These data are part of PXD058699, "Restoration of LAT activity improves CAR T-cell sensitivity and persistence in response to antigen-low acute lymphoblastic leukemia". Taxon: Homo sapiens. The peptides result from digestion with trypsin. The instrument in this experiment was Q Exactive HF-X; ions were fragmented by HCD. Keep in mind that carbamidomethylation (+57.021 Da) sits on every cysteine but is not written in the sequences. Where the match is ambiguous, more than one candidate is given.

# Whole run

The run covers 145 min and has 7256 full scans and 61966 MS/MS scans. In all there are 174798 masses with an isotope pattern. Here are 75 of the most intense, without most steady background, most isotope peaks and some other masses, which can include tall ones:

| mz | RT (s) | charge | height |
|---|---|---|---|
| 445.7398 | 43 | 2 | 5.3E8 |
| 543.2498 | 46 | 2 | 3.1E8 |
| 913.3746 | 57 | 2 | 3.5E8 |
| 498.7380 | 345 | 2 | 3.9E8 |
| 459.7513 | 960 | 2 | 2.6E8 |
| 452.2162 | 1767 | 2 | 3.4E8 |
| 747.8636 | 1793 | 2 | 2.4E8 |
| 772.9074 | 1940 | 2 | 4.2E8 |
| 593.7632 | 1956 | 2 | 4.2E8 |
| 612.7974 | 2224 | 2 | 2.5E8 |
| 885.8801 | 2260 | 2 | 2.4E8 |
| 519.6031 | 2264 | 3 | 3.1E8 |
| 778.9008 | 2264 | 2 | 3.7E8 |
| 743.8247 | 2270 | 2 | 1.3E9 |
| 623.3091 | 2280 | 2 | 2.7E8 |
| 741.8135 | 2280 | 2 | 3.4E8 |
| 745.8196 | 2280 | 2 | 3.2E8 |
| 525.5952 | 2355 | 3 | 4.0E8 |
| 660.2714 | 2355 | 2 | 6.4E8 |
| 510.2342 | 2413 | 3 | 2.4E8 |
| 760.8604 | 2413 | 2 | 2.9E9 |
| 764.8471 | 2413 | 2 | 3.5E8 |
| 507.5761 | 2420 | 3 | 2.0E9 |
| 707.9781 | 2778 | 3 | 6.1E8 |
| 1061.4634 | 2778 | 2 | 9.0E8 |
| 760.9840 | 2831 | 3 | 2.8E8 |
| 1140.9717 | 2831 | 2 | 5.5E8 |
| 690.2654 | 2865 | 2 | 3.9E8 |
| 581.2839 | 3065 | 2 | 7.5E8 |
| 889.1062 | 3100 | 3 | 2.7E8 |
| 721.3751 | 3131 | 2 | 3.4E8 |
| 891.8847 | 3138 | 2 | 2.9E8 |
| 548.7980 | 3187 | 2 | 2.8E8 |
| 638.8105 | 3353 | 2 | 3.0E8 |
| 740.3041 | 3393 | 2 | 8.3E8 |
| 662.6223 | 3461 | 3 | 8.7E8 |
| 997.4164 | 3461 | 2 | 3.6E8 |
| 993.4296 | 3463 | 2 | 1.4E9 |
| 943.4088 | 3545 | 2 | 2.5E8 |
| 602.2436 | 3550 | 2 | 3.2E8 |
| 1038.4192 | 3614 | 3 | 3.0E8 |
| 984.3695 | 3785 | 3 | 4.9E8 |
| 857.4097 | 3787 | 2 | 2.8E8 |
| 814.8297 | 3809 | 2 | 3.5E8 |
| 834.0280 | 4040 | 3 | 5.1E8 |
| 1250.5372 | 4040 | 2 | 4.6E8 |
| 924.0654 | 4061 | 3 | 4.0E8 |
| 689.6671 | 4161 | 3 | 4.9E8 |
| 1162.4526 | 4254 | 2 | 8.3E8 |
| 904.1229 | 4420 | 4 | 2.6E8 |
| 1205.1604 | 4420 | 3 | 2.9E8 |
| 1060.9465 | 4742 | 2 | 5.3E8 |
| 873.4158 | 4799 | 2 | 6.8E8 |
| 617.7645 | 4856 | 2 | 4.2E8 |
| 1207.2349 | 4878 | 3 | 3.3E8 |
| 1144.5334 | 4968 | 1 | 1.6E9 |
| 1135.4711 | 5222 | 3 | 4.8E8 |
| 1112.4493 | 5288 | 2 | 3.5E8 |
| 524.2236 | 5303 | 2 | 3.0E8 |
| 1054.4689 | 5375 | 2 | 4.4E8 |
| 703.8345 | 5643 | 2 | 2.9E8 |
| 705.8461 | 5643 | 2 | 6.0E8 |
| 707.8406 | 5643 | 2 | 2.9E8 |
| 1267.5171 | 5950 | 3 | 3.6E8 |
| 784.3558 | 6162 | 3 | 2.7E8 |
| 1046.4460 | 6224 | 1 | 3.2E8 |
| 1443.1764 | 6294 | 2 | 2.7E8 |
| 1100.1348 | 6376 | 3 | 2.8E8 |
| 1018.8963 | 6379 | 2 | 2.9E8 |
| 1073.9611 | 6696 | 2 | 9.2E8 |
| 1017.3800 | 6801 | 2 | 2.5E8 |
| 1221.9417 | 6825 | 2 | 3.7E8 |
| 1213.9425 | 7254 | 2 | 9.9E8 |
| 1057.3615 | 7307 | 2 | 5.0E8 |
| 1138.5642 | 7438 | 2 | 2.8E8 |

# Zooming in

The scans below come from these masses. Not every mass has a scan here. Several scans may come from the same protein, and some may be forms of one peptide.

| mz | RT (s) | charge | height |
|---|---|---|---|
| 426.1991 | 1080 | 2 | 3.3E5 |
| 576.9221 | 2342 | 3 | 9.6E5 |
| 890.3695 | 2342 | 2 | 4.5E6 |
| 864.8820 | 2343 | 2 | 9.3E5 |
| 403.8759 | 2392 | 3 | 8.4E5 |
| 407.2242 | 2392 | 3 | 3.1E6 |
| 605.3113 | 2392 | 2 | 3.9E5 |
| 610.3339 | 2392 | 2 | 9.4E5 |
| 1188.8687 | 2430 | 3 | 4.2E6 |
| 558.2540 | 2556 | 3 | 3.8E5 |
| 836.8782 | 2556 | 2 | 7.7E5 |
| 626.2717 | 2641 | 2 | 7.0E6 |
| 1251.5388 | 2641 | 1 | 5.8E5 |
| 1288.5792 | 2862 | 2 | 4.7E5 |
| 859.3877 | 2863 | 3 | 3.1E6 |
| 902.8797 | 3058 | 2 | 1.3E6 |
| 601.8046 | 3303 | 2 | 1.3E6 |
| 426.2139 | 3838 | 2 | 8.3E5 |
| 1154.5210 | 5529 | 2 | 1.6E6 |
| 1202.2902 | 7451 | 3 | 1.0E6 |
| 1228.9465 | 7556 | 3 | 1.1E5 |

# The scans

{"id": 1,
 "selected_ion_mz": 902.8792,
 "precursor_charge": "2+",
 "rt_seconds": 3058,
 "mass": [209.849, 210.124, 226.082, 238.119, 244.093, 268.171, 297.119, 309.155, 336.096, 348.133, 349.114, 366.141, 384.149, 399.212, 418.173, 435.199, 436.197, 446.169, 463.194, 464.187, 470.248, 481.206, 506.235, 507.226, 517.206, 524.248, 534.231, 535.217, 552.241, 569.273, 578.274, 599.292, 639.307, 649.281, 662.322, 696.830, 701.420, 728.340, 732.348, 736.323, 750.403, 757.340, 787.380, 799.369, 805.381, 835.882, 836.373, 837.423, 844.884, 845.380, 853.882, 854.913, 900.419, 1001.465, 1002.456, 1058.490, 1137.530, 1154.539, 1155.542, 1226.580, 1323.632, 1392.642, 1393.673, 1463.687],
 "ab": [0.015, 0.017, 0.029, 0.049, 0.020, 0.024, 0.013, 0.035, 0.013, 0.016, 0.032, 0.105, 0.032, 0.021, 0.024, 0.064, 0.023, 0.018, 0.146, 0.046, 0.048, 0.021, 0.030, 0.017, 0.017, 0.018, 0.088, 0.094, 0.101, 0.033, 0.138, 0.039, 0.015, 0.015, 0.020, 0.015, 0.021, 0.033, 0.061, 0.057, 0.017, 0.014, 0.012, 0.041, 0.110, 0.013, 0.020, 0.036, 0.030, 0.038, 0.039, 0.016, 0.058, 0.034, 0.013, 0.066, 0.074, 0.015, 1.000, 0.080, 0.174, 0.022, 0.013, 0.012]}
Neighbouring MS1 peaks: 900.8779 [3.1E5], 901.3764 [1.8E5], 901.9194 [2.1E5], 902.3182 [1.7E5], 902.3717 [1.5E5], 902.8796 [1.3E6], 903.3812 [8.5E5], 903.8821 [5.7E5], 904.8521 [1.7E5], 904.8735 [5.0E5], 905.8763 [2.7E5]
Peptide candidates: {"ENAS[+79.9663]PAPGTTAEEAMSR[+6.0201]": "99%"}
Protein: Large proline-rich protein BAG6 (BAG6, P46379)
Labelled peaks: 226.082 (b2-H2O) | 244.093 (b2) | 268.171 (y2) | 297.119 (b3-H2O) | 336.096 (int(AS[+79.9663]P)) | 384.149 (b4-H3PO4) | 399.212 (y3) | 470.248 (y4) | 481.206 (b5-H3PO4) | 552.241 (b6-H3PO4) | 569.273 (y11-H2O^2+) | 578.274 (y11^2+) | 599.292 (y5) | 662.322 (y13^2+) | 696.830 (y14-H3PO4^2+) | 728.340 (y6) | 732.348 (y15-H3PO4^2+) | 799.369 (y7) | 900.419 (y8) | 1001.465 (y9) | 1058.490 (y10) | 1137.530 (y11-H2O) | 1155.542 (y11) | 1226.580 (y12) | 1323.632 (y13) | 1392.642 (y14-H3PO4) | 1463.687 (y15-H3PO4)

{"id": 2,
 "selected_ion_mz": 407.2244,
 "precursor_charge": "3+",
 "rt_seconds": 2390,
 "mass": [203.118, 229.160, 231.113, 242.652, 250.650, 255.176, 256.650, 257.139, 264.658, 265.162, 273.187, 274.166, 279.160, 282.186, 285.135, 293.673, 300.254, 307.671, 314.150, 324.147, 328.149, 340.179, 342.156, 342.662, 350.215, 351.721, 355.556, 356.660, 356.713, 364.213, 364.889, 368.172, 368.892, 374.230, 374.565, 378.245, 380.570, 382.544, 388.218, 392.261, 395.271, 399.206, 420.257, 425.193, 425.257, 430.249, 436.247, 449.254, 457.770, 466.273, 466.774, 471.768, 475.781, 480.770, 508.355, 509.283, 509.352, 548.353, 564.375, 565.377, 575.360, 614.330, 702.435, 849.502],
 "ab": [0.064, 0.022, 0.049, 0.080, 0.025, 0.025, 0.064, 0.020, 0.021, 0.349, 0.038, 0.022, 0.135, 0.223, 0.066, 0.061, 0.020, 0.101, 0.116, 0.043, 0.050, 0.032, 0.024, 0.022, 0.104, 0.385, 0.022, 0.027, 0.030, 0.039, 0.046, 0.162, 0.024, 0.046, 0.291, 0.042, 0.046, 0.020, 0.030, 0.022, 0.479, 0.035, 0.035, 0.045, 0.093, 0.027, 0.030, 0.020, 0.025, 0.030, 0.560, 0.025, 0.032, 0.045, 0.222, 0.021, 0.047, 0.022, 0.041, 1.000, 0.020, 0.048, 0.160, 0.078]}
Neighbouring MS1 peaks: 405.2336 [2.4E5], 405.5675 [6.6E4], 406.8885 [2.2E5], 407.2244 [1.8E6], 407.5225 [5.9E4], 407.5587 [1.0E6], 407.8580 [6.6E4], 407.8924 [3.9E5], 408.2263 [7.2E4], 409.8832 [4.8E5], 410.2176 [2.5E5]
Peptide candidates: {"GK[+4.0251]T[+79.9663]FHGLLTR[+6.0201]": "99%"}
Protein: Carabin (TBC1D10C, Q8IV04)
Labelled peaks: 257.139 (int(FH-CO)) | 265.162 (y2-NH3) | 273.187 (b3-H3PO4) | 279.160 (b5-H3PO4^2+) | 282.186 (y2) | 285.135 (int(FH)) | 307.671 (b6-H3PO4^2+) | 328.149 (b5^2+) | 342.156 (int(FHG)) | 351.721 (y6^2+) | 356.660 (b6^2+) | 364.213 (b7-H3PO4^2+) | 374.565 (prec-H3PO4^3+) | 378.245 (y3-NH3) | 388.218 (y9^3+) | 395.271 (y3) | 420.257 (b4-H3PO4) | 425.257 (y7^2+) | 466.774 (y8-H3PO4^2+) | 508.355 (y4) | 548.353 (y5-NH3) | 565.377 (y5) | 614.330 (b6-H3PO4) | 702.435 (y6) | 849.502 (y7)

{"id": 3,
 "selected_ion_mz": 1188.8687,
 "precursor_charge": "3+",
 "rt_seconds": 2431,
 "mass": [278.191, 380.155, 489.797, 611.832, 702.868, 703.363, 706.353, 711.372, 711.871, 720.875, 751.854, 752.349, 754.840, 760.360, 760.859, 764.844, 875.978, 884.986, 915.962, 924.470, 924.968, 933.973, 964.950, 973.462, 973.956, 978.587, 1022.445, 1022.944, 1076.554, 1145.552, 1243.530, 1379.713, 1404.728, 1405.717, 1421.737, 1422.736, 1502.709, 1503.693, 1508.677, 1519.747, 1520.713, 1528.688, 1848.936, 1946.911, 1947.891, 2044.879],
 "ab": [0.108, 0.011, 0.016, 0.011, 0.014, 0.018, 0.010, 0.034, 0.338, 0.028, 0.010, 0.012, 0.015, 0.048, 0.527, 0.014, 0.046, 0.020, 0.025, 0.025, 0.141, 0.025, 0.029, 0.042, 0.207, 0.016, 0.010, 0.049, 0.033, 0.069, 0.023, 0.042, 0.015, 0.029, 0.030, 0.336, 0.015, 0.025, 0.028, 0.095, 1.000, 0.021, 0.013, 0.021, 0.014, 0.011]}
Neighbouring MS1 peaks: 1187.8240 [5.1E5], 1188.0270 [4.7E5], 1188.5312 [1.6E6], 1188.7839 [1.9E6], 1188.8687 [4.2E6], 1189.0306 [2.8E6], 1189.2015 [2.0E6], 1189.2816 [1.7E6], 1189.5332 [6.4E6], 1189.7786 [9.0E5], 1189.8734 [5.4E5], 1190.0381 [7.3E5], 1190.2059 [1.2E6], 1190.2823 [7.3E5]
Peptide candidates: no reliable match

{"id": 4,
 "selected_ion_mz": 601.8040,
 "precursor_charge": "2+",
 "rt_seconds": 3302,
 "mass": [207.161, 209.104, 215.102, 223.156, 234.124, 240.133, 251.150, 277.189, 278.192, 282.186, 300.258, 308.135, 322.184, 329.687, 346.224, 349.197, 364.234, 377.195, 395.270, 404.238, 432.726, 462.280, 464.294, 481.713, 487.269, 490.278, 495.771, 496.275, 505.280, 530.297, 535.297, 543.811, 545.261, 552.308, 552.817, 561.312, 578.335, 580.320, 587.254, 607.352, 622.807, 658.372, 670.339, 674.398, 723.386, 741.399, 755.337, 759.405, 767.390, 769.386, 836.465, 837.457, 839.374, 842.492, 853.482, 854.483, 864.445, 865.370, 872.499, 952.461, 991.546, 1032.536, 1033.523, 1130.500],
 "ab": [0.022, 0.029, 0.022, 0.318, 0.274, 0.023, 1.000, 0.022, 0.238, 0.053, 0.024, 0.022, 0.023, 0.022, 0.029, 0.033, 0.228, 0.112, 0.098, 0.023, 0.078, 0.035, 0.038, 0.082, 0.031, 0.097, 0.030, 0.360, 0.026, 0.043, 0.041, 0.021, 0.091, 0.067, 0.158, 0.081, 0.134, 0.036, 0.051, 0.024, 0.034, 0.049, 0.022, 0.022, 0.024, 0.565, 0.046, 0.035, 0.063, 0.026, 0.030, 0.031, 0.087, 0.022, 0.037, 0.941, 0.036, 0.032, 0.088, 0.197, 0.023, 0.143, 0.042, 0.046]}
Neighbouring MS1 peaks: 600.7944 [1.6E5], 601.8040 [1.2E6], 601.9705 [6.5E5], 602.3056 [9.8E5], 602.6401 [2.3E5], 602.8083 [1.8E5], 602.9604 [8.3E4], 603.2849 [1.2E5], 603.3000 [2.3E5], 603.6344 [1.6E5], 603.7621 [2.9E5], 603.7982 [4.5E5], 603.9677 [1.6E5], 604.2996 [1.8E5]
Peptide candidates: {"LHLYNS[+79.9663]LTR[+6.0201]": "99%"}
Protein: Cysteine--tRNA ligase, cytoplasmic (CARS1, P49589)
Labelled peaks: 223.156 (a2) | 251.150 (b2) | 282.186 (y2) | 346.224 (b3-H2O) | 364.234 (b3) | 395.270 (y3) | 464.294 (y4-H3PO4) | 496.275 (y8-H3PO4^2+) | 545.261 (y8^2+) | 552.817 (prec-H3PO4^2+) | 578.335 (y5-H3PO4) | 741.399 (y6-H3PO4) | 839.374 (y6) | 854.483 (y7-H3PO4) | 952.461 (y7) | 991.546 (y8-H3PO4)

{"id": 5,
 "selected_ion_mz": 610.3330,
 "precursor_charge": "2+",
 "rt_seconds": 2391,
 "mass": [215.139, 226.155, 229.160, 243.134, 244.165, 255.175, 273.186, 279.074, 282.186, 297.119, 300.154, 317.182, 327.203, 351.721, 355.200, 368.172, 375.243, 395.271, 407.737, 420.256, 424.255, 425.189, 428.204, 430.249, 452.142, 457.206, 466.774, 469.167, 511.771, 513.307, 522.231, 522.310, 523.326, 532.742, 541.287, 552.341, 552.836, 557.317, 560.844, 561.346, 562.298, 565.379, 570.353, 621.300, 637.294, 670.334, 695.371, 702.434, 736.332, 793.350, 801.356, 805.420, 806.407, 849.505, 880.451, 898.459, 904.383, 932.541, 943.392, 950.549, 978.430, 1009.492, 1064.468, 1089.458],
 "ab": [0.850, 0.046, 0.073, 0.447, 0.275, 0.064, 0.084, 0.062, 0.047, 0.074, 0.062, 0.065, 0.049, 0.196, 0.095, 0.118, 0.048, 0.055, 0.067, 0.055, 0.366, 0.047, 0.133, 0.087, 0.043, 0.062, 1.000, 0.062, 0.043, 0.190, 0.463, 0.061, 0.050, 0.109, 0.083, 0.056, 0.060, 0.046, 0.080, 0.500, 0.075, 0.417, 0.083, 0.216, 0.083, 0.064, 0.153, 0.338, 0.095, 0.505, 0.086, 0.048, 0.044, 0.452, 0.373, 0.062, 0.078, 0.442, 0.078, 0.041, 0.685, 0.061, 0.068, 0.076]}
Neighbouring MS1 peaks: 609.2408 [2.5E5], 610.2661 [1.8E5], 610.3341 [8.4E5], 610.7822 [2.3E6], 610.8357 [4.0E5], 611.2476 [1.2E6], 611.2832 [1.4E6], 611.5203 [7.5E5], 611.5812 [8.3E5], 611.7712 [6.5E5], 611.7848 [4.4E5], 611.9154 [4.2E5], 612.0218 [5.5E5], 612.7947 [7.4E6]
Same neutral mass as scan 2, at another charge and at about the same time. Recurring here: that scan's y2, y3, y5, y6, y6^2+ and y7.
Peptide candidates: {"GK[+4.0251]T[+79.9663]FHGLLTR[+6.0201]": "99%"}
Protein: Carabin (TBC1D10C, Q8IV04)
Labelled peaks: 273.186 (b3-H3PO4) | 282.186 (y2) | 351.721 (y6^2+) | 395.271 (y3) | 420.256 (b4-H3PO4) | 466.774 (y8-H3PO4^2+) | 557.317 (b5-H3PO4) | 561.346 (prec-H3PO4^2+) | 565.379 (y5) | 702.434 (y6) | 849.505 (y7) | 932.541 (y8-H3PO4)

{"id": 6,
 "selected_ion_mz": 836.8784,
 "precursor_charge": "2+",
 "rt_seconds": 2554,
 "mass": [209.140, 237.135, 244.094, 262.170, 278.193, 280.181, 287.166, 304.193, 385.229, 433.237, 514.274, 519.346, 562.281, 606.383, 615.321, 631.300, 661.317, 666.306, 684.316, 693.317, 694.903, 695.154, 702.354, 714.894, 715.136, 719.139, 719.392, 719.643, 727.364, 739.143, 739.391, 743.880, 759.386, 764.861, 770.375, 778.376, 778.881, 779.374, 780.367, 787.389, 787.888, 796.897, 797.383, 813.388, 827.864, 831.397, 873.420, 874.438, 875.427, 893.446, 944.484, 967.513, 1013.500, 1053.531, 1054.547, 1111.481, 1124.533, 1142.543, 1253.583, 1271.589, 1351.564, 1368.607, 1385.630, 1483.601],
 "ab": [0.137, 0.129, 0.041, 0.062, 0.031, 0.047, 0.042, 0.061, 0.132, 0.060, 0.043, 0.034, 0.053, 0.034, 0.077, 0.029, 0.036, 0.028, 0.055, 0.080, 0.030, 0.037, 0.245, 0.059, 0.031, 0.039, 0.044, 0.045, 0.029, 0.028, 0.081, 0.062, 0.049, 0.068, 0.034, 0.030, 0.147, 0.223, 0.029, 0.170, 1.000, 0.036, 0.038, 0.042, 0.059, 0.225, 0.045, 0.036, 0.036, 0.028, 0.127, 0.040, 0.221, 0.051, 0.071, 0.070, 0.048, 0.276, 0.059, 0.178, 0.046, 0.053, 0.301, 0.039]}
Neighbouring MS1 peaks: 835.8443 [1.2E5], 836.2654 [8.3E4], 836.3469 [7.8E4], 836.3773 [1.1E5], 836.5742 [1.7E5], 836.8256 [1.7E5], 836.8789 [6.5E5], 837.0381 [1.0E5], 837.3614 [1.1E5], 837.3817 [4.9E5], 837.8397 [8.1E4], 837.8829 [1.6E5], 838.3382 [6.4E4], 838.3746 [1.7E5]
Peptide candidates: {"GK[+4.0251]NEES[+79.9663]LESTEGFR[+6.0201]": "99%"}
Protein: Calcineurin-binding protein cabin-1 (CABIN1, Q9Y6J0)
Labelled peaks: 244.094 (int(NE)) | 287.166 (b3-NH3) | 304.193 (b3) | 385.229 (y3) | 433.237 (b4) | 514.274 (y4) | 562.281 (b5) | 615.321 (y5) | 631.300 (b6-H3PO4) | 693.317 (y12-H3PO4^2+) | 702.354 (y6) | 759.386 (y13-H3PO4^2+) | 787.888 (prec-H3PO4^2+) | 813.388 (y7-H2O) | 831.397 (y7) | 873.420 (b8-H3PO4) | 944.484 (y8) | 1013.500 (y9-H3PO4) | 1111.481 (y9) | 1142.543 (y10-H3PO4) | 1271.589 (y11-H3PO4) | 1351.564 (y11-H2O) | 1385.630 (y12-H3PO4) | 1483.601 (y12)

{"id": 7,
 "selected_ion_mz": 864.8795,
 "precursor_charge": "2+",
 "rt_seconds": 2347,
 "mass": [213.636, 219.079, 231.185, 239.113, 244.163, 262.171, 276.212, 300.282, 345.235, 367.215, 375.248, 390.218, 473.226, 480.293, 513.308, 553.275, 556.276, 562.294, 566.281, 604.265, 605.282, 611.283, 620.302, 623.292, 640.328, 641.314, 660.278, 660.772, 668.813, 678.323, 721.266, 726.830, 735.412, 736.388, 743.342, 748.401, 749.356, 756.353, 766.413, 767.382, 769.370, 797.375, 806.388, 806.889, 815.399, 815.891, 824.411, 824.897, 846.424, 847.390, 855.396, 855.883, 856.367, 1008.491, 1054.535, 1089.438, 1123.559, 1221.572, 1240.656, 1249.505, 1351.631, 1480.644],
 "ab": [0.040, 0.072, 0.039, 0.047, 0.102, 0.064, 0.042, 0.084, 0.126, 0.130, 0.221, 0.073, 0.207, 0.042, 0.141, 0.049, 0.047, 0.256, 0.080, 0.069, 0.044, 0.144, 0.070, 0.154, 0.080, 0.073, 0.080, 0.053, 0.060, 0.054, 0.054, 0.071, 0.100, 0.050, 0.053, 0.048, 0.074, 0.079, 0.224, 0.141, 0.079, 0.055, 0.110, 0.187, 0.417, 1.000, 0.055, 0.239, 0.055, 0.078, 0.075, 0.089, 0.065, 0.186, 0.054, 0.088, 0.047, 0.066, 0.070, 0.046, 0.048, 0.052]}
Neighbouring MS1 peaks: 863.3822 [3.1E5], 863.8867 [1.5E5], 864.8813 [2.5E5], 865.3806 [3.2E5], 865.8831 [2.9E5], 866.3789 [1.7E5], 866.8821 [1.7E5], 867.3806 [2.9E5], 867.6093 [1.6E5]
Peptide candidates: {"FEDR[+6.0201]S[+79.9663]PAAECLSEK[+4.0251]": "99%"}
Protein: Heat shock protein 75 kDa, mitochondrial (TRAP1, Q12931)
Labelled peaks: 262.171 (y2-H2O) | 367.215 (y3) | 480.293 (y4) | 623.292 (b5-H3PO4) | 640.328 (y5) | 721.266 (b5) | 726.830 (y12^2+) | 769.370 (y6) | 815.891 (prec-H3PO4^2+) | 855.883 (prec-H2O^2+) | 856.367 (prec-NH3^2+) | 1008.491 (y9) | 1089.438 (b9) | 1480.644 (b13-H3PO4)

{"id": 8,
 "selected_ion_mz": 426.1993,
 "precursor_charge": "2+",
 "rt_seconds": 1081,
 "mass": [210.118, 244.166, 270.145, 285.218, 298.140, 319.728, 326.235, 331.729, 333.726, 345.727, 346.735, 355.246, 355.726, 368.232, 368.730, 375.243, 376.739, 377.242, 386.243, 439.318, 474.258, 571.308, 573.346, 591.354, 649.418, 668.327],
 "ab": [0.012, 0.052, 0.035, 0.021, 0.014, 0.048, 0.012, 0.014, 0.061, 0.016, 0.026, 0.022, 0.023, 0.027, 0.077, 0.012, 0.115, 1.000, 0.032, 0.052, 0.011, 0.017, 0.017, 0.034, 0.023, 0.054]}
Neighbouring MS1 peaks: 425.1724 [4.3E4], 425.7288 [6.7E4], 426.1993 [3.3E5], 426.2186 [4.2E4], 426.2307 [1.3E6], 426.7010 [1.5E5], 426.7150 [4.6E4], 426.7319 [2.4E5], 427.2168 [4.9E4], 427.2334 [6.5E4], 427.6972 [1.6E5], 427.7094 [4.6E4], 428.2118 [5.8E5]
Peptide candidates: {"LS[+79.9663]PTEPK": "90%"}
Protein: Secretory carrier-associated membrane protein 3 (SCAMP3, O14828)
Labelled peaks: 244.166 (y2) | 474.258 (y4) | 571.308 (y5)

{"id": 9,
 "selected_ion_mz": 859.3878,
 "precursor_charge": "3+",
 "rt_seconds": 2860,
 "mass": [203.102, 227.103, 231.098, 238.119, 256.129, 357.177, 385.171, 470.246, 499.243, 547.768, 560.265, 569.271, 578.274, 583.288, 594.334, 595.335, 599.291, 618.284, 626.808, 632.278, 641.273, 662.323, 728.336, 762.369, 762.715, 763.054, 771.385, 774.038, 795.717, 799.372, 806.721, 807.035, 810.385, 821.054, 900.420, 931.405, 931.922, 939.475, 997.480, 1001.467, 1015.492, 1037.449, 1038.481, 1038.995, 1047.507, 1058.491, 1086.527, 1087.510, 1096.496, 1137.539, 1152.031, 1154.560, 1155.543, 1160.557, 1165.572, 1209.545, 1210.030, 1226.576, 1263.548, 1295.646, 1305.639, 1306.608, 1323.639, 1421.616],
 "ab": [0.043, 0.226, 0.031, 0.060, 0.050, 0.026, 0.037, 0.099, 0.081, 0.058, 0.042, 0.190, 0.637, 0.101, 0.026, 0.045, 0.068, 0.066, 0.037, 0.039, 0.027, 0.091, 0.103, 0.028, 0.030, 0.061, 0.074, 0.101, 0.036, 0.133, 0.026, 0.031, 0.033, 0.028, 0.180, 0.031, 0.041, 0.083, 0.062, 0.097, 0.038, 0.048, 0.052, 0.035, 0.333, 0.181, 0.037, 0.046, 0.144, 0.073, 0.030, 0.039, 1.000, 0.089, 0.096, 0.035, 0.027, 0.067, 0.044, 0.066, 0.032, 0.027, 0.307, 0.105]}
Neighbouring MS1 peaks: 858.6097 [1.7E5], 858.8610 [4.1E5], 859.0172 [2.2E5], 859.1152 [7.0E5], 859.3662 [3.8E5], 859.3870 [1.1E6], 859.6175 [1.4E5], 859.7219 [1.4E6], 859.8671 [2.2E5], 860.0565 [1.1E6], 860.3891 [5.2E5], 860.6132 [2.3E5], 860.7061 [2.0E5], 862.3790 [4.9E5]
Relative to scan 1, the neutral mass is about 771.40 Da heavier. The peaks in common include scan 1's y8, y9, y10, y11, y11^2+, y12, y13 and y13^2+. Moved by the same mass: that scan's b2 to 1015.492 (b9 here).
Peptide candidates: {"ASPEPQR[+6.0201]ENAS[+79.9663]PAPGTTAEEAMSR[+6.0201]": "99%"}
Protein: Large proline-rich protein BAG6 (BAG6, P46379)
Labelled peaks: 203.102 (int(TT)) | 227.103 (int(PE)) | 238.119 (b3-H2O) | 256.129 (b3) | 357.177 (a4) | 385.171 (b4) | 470.246 (y4) | 499.243 (b9-H2O^2+) | 569.271 (y11-H2O^2+) | 578.274 (y11^2+) | 599.291 (y5) | 626.808 (b12-H3PO4^2+) | 662.323 (y13^2+) | 728.336 (y6) | 799.372 (y7) | 900.420 (y8) | 997.480 (b9-H2O) | 1001.467 (y9) | 1015.492 (b9) | 1047.507 (y20-H3PO4^2+) | 1058.491 (y10) | 1086.527 (b10) | 1096.496 (y20^2+) | 1137.539 (y11-H2O) | 1155.543 (y11) | 1160.557 (y22-H3PO4^2+) | 1209.545 (y22^2+) | 1226.576 (y12) | 1306.608 (y13-NH3) | 1323.639 (y13) | 1421.616 (b13)

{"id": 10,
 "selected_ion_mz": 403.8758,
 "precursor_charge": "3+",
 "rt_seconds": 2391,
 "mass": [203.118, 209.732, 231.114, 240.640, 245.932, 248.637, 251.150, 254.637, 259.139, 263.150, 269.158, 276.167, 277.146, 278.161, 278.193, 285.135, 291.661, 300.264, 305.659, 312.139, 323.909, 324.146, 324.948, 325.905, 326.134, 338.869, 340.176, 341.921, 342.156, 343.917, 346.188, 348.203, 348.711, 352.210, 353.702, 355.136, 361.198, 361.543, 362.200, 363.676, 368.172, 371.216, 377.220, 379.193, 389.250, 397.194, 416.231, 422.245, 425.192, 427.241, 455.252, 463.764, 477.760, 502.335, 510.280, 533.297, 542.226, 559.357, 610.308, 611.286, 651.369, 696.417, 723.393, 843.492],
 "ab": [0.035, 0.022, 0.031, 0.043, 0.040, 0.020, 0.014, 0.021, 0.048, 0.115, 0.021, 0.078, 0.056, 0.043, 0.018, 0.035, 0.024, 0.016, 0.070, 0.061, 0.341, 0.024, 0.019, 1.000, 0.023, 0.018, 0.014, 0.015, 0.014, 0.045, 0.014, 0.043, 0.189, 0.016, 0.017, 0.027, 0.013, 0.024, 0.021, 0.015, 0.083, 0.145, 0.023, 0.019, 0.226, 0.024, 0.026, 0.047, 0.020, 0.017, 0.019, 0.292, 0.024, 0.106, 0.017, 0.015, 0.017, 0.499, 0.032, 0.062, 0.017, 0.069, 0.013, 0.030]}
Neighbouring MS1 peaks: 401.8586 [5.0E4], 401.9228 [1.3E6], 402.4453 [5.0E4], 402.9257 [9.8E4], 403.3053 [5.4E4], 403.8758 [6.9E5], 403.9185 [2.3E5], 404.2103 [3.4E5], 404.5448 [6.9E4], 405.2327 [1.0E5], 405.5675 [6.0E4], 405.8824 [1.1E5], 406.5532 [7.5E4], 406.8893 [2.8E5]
Peptide candidates: {"GKT[+79.9663]FHGLLTR": "99%"}
Protein: Carabin (TBC1D10C, Q8IV04)
Labelled peaks: 259.139 (y2-NH3) | 269.158 (b3-H3PO4) | 276.167 (y2) | 277.146 (b5-H3PO4^2+) | 285.135 (int(FH)) | 305.659 (b6-H3PO4^2+) | 326.134 (b5^2+) | 342.156 (int(FHG)) | 348.711 (y6^2+) | 362.200 (b7-H3PO4^2+) | 371.216 (prec-H3PO4^3+) | 389.250 (y3) | 416.231 (b4-H3PO4) | 422.245 (y7^2+) | 463.764 (y8-H3PO4^2+) | 502.335 (y4) | 559.357 (y5) | 610.308 (b6-H3PO4) | 696.417 (y6) | 723.393 (b7-H3PO4) | 843.492 (y7)

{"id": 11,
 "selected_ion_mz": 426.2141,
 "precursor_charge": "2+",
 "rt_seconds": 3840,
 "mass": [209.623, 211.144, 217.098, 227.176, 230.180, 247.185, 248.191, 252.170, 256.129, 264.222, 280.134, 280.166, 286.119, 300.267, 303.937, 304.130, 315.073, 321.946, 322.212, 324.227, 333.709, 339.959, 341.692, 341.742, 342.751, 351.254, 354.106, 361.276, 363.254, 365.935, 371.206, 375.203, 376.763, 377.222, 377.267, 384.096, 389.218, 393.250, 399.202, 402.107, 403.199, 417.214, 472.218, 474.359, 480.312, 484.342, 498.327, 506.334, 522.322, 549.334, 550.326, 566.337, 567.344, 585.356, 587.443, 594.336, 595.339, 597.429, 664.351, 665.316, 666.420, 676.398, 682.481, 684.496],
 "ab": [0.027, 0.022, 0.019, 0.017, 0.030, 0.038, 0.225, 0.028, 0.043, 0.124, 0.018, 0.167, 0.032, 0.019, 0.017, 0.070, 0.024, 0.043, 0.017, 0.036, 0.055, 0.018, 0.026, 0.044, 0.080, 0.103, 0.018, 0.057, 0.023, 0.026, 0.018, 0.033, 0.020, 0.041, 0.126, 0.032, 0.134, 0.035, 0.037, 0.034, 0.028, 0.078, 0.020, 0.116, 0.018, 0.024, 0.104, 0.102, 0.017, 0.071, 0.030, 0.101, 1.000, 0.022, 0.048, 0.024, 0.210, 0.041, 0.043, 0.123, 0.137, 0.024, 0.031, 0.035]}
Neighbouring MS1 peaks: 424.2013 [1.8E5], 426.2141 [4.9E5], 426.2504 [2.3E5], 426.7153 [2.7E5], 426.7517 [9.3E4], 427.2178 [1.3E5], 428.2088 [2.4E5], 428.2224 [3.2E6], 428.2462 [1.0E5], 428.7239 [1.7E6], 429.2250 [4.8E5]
Peptide candidates: {"SVS[+79.9663]FSLK[+4.0251]": "98%"}
Protein: Origin recognition complex subunit 2 (ORC2, Q13416)
Labelled peaks: 256.129 (b3-H3PO4) | 264.222 (y2) | 315.073 (int(S[+79.9663]F)) | 333.709 (y6-H3PO4^2+) | 351.254 (y3) | 354.106 (b3) | 377.222 (prec-H3PO4^2+) | 384.096 (int(S[+79.9663]FS-H2O)) | 402.107 (int(S[+79.9663]FS)) | 403.199 (b4-H3PO4) | 417.214 (prec-H2O^2+) | 480.312 (y4-H2O) | 498.327 (y4) | 567.344 (y5-H3PO4) | 665.316 (y5) | 666.420 (y6-H3PO4)

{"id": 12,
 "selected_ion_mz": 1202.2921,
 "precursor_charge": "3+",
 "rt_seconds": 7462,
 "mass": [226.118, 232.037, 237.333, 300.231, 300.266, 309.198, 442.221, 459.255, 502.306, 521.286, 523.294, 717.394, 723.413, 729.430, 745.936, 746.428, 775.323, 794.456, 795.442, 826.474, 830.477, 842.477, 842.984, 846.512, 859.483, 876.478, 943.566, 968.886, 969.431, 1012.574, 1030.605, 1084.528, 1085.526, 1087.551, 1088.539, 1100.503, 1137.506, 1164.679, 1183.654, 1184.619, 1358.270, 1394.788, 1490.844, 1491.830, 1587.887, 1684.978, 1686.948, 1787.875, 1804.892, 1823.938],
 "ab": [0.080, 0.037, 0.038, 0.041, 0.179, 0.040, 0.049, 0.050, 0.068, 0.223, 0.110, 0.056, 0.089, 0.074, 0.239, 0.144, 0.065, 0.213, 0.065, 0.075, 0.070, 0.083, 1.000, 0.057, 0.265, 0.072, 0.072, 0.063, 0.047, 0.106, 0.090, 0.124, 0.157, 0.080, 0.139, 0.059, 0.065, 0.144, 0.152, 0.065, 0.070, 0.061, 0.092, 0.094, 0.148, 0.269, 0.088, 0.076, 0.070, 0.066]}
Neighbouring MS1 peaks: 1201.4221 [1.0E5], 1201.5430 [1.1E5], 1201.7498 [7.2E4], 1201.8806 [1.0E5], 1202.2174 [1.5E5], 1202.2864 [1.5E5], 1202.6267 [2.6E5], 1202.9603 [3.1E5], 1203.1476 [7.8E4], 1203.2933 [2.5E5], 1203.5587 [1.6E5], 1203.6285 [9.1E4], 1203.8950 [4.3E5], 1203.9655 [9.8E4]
Peptide candidates: {"DSFS[+79.9663]ATTTPPPPSQLLLSPPPPLPQVPQLPSEGK[+4.0251]": "15%", "DSFSATTT[+79.9663]PPPPSQLLLSPPPPLPQVPQLPSEGK[+4.0251]": "15%", "DS[+79.9663]FSATTTPPPPSQLLLSPPPPLPQVPQLPSEGK[+4.0251]": "10%", "DSFSAT[+79.9663]TTPPPPSQLLLSPPPPLPQVPQLPSEGK[+4.0251]": "5%"}
Protein: Methylcytosine dioxygenase TET2 (TET2, Q6N021), if the peptide is right
Labelled peaks, taking the likeliest candidate: 226.118 (int(PQ)) | 502.306 (int(PPPPL)) | 521.286 (y5) | 745.936 (y14^2+) | 794.456 (y15^2+) | 842.984 (y16^2+) | 859.483 (y8) | 1183.654 (y11) | 1490.844 (y14) | 1587.887 (y15) | 1684.978 (y16)

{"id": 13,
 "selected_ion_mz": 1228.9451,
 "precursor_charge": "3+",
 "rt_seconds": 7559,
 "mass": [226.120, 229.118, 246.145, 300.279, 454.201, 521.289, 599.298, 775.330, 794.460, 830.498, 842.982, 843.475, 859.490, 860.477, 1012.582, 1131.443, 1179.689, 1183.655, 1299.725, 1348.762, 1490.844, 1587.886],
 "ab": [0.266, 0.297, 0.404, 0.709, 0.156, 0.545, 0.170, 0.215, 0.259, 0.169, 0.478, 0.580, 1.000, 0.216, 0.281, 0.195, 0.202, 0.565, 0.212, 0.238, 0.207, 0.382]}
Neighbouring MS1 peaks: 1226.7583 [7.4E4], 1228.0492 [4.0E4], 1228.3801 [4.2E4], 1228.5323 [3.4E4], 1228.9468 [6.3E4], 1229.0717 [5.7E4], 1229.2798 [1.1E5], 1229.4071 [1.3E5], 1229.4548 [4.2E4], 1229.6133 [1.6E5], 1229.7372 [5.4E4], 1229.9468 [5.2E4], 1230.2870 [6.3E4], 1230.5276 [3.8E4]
Peptide candidates: {"DSFSATTT[+79.9663]PPPPSQLLLS[+79.9663]PPPPLPQVPQLPSEGK[+4.0251]": "15%", "DSFS[+79.9663]ATTTPPPPSQLLLS[+79.9663]PPPPLPQVPQLPSEGK[+4.0251]": "5%", "DS[+79.9663]FSATTTPPPPSQLLLS[+79.9663]PPPPLPQVPQLPSEGK[+4.0251]": "5%"}
Protein: Methylcytosine dioxygenase TET2 (TET2, Q6N021), if the peptide is right
Labelled peaks, taking the likeliest candidate: 226.120 (int(PQ)) | 521.289 (y5) | 794.460 (y15^2+) | 842.982 (y16^2+) | 859.490 (y8) | 1183.655 (y11) | 1348.762 (y26-H3PO4^2+) | 1490.844 (y14) | 1587.886 (y15)

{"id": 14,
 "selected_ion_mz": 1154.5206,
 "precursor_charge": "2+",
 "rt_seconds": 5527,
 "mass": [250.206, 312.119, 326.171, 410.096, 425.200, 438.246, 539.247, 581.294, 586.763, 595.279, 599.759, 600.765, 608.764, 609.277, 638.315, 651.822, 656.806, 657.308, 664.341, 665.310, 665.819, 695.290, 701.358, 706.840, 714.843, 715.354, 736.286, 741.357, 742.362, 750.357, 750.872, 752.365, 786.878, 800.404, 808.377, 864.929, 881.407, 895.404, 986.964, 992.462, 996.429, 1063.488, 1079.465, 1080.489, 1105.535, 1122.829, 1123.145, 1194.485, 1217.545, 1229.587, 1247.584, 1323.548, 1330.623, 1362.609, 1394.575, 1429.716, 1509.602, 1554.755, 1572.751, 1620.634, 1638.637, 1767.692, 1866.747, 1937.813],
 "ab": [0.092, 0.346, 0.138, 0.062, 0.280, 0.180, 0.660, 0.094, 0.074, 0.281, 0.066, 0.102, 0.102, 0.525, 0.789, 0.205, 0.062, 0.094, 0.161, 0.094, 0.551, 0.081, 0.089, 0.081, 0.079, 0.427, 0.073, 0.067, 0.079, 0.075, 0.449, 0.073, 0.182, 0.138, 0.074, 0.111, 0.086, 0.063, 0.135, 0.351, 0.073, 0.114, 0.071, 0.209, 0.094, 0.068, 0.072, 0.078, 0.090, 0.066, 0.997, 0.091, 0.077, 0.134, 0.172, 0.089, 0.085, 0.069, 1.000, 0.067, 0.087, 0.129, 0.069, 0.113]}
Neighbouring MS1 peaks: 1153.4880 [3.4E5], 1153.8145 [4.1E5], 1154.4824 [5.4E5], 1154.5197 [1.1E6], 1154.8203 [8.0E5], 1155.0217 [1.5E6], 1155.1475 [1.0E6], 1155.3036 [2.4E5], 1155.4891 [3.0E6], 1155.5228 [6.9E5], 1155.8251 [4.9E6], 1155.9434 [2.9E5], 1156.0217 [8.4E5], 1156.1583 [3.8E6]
Peptide candidates: {"[+42.0106]-S[+79.9663]AELNVPIDPSAPACPEPGHK": "99%"}
Protein: Protein orai-2 (ORAI2, Q96SN7)
Labelled peaks: 312.119 (b3-H3PO4) | 326.171 (int(PID)) | 410.096 (b3) | 425.200 (b4-H3PO4) | 438.246 (y4) | 539.247 (b5-H3PO4) | 581.294 (int(PIDPSA)) | 638.315 (b6-H3PO4) | 664.341 (y6) | 736.286 (b6) | 786.878 (y15^2+) | 895.404 (y8) | 992.462 (y9) | 1105.535 (prec-H3PO4^2+) | 1247.584 (y12) | 1362.609 (y13) | 1572.751 (y15)

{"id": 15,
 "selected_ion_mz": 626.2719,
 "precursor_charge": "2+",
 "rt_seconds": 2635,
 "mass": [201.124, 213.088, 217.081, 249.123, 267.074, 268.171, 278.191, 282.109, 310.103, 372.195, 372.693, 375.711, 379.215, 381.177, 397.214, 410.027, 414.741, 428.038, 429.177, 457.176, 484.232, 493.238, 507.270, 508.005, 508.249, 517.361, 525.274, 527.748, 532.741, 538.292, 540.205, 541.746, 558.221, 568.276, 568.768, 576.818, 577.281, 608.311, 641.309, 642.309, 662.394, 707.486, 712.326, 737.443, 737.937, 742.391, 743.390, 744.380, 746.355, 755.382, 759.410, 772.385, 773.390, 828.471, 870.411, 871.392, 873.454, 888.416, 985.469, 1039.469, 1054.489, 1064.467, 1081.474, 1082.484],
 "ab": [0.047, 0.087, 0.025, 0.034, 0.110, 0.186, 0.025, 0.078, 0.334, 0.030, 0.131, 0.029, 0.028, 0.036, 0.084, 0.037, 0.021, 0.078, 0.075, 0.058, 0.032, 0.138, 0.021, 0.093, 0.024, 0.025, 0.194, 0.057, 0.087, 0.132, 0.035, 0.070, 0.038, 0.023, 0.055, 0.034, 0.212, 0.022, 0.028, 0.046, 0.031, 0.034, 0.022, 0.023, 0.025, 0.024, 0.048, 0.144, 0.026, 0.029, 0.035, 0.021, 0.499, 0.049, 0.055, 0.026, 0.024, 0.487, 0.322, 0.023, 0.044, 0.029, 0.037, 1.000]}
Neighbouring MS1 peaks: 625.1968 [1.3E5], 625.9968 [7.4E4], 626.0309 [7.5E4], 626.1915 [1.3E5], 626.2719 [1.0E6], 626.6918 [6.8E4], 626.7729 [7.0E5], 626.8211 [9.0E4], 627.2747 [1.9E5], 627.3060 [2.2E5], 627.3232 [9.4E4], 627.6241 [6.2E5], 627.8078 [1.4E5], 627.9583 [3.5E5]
Peptide candidates: {"VS[+79.9663]PDFTQESR[+6.0201]": "99%"}
Protein: Methylcytosine dioxygenase TET2 (TET2, Q6N021)
Labelled peaks: 213.088 (int(PD)) | 217.081 (int(ES)) | 249.123 (int(FT)) | 267.074 (b2) | 268.171 (y2) | 381.177 (b4-H3PO4) | 397.214 (y3) | 484.232 (y8-H2O^2+) | 493.238 (y8^2+) | 508.249 (y4-NH3) | 525.274 (y4) | 527.748 (y9-H3PO4^2+) | 577.281 (prec-H3PO4^2+) | 608.311 (y5-H2O) | 755.382 (y6-H2O) | 773.390 (y6) | 870.411 (y7-H2O) | 871.392 (y7-NH3) | 888.416 (y7) | 985.469 (y8) | 1054.489 (y9-H3PO4)

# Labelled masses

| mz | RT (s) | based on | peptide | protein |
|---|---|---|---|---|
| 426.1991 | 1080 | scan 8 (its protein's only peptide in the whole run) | LS[+79.9663]PTEPK | SCAMP3 (rests on one peptide) |
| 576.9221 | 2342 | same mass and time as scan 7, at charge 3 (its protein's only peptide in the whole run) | FEDR[+6.0201]S[+79.9663]PAAECLSEK[+4.0251] | TRAP1 (rests on one peptide) |
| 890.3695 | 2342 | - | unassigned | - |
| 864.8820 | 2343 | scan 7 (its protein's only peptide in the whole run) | FEDR[+6.0201]S[+79.9663]PAAECLSEK[+4.0251] | TRAP1 (rests on one peptide) |
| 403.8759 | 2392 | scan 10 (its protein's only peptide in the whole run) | GKT[+79.9663]FHGLLTR | TBC1D10C (rests on one peptide) |
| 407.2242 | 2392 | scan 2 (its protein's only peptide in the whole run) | GK[+4.0251]T[+79.9663]FHGLLTR[+6.0201] | TBC1D10C (rests on one peptide) |
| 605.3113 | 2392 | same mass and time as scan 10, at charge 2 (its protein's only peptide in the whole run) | GKT[+79.9663]FHGLLTR | TBC1D10C (rests on one peptide) |
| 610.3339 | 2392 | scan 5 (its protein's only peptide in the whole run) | GK[+4.0251]T[+79.9663]FHGLLTR[+6.0201] | TBC1D10C (rests on one peptide) |
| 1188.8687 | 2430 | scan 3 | unassigned | - |
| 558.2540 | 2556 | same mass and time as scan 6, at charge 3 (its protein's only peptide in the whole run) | GK[+4.0251]NEES[+79.9663]LESTEGFR[+6.0201] | CABIN1 (rests on one peptide) |
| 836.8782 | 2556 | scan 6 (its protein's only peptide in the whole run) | GK[+4.0251]NEES[+79.9663]LESTEGFR[+6.0201] | CABIN1 (rests on one peptide) |
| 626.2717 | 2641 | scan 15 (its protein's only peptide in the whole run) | VS[+79.9663]PDFTQESR[+6.0201] | TET2 (rests on one peptide) |
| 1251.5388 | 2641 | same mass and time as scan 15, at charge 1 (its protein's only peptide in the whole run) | VS[+79.9663]PDFTQESR[+6.0201] | TET2 (rests on one peptide) |
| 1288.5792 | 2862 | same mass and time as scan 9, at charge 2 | ASPEPQR[+6.0201]ENAS[+79.9663]PAPGTTAEEAMSR[+6.0201] | BAG6 |
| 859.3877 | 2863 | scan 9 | ASPEPQR[+6.0201]ENAS[+79.9663]PAPGTTAEEAMSR[+6.0201] | BAG6 |
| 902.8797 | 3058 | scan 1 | ENAS[+79.9663]PAPGTTAEEAMSR[+6.0201] | BAG6 |
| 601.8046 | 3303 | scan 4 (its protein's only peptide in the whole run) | LHLYNS[+79.9663]LTR[+6.0201] | CARS1 (rests on one peptide) |
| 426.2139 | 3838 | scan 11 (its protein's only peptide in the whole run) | SVS[+79.9663]FSLK[+4.0251] | ORC2 (rests on one peptide) |
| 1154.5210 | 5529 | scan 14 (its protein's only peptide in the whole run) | [+42.0106]-S[+79.9663]AELNVPIDPSAPACPEPGHK | ORAI2 (rests on one peptide) |
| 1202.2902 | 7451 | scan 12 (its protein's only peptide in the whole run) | DSFS[+79.9663]ATTTPPPPSQLLLSPPPPLPQVPQLPSEGK[+4.0251] (only a guess) | TET2, if the peptide is right (rests on one peptide) |
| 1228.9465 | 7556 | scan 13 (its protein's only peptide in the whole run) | DSFSATTT[+79.9663]PPPPSQLLLS[+79.9663]PPPPLPQVPQLPSEGK[+4.0251] (only a guess) | TET2, if the peptide is right (rests on one peptide) |

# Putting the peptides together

- Scans 1 and 9: 2 peptides of Large proline-rich protein BAG6 (BAG6, P46379). These scans cover residues 963-986 of its 1132 residues.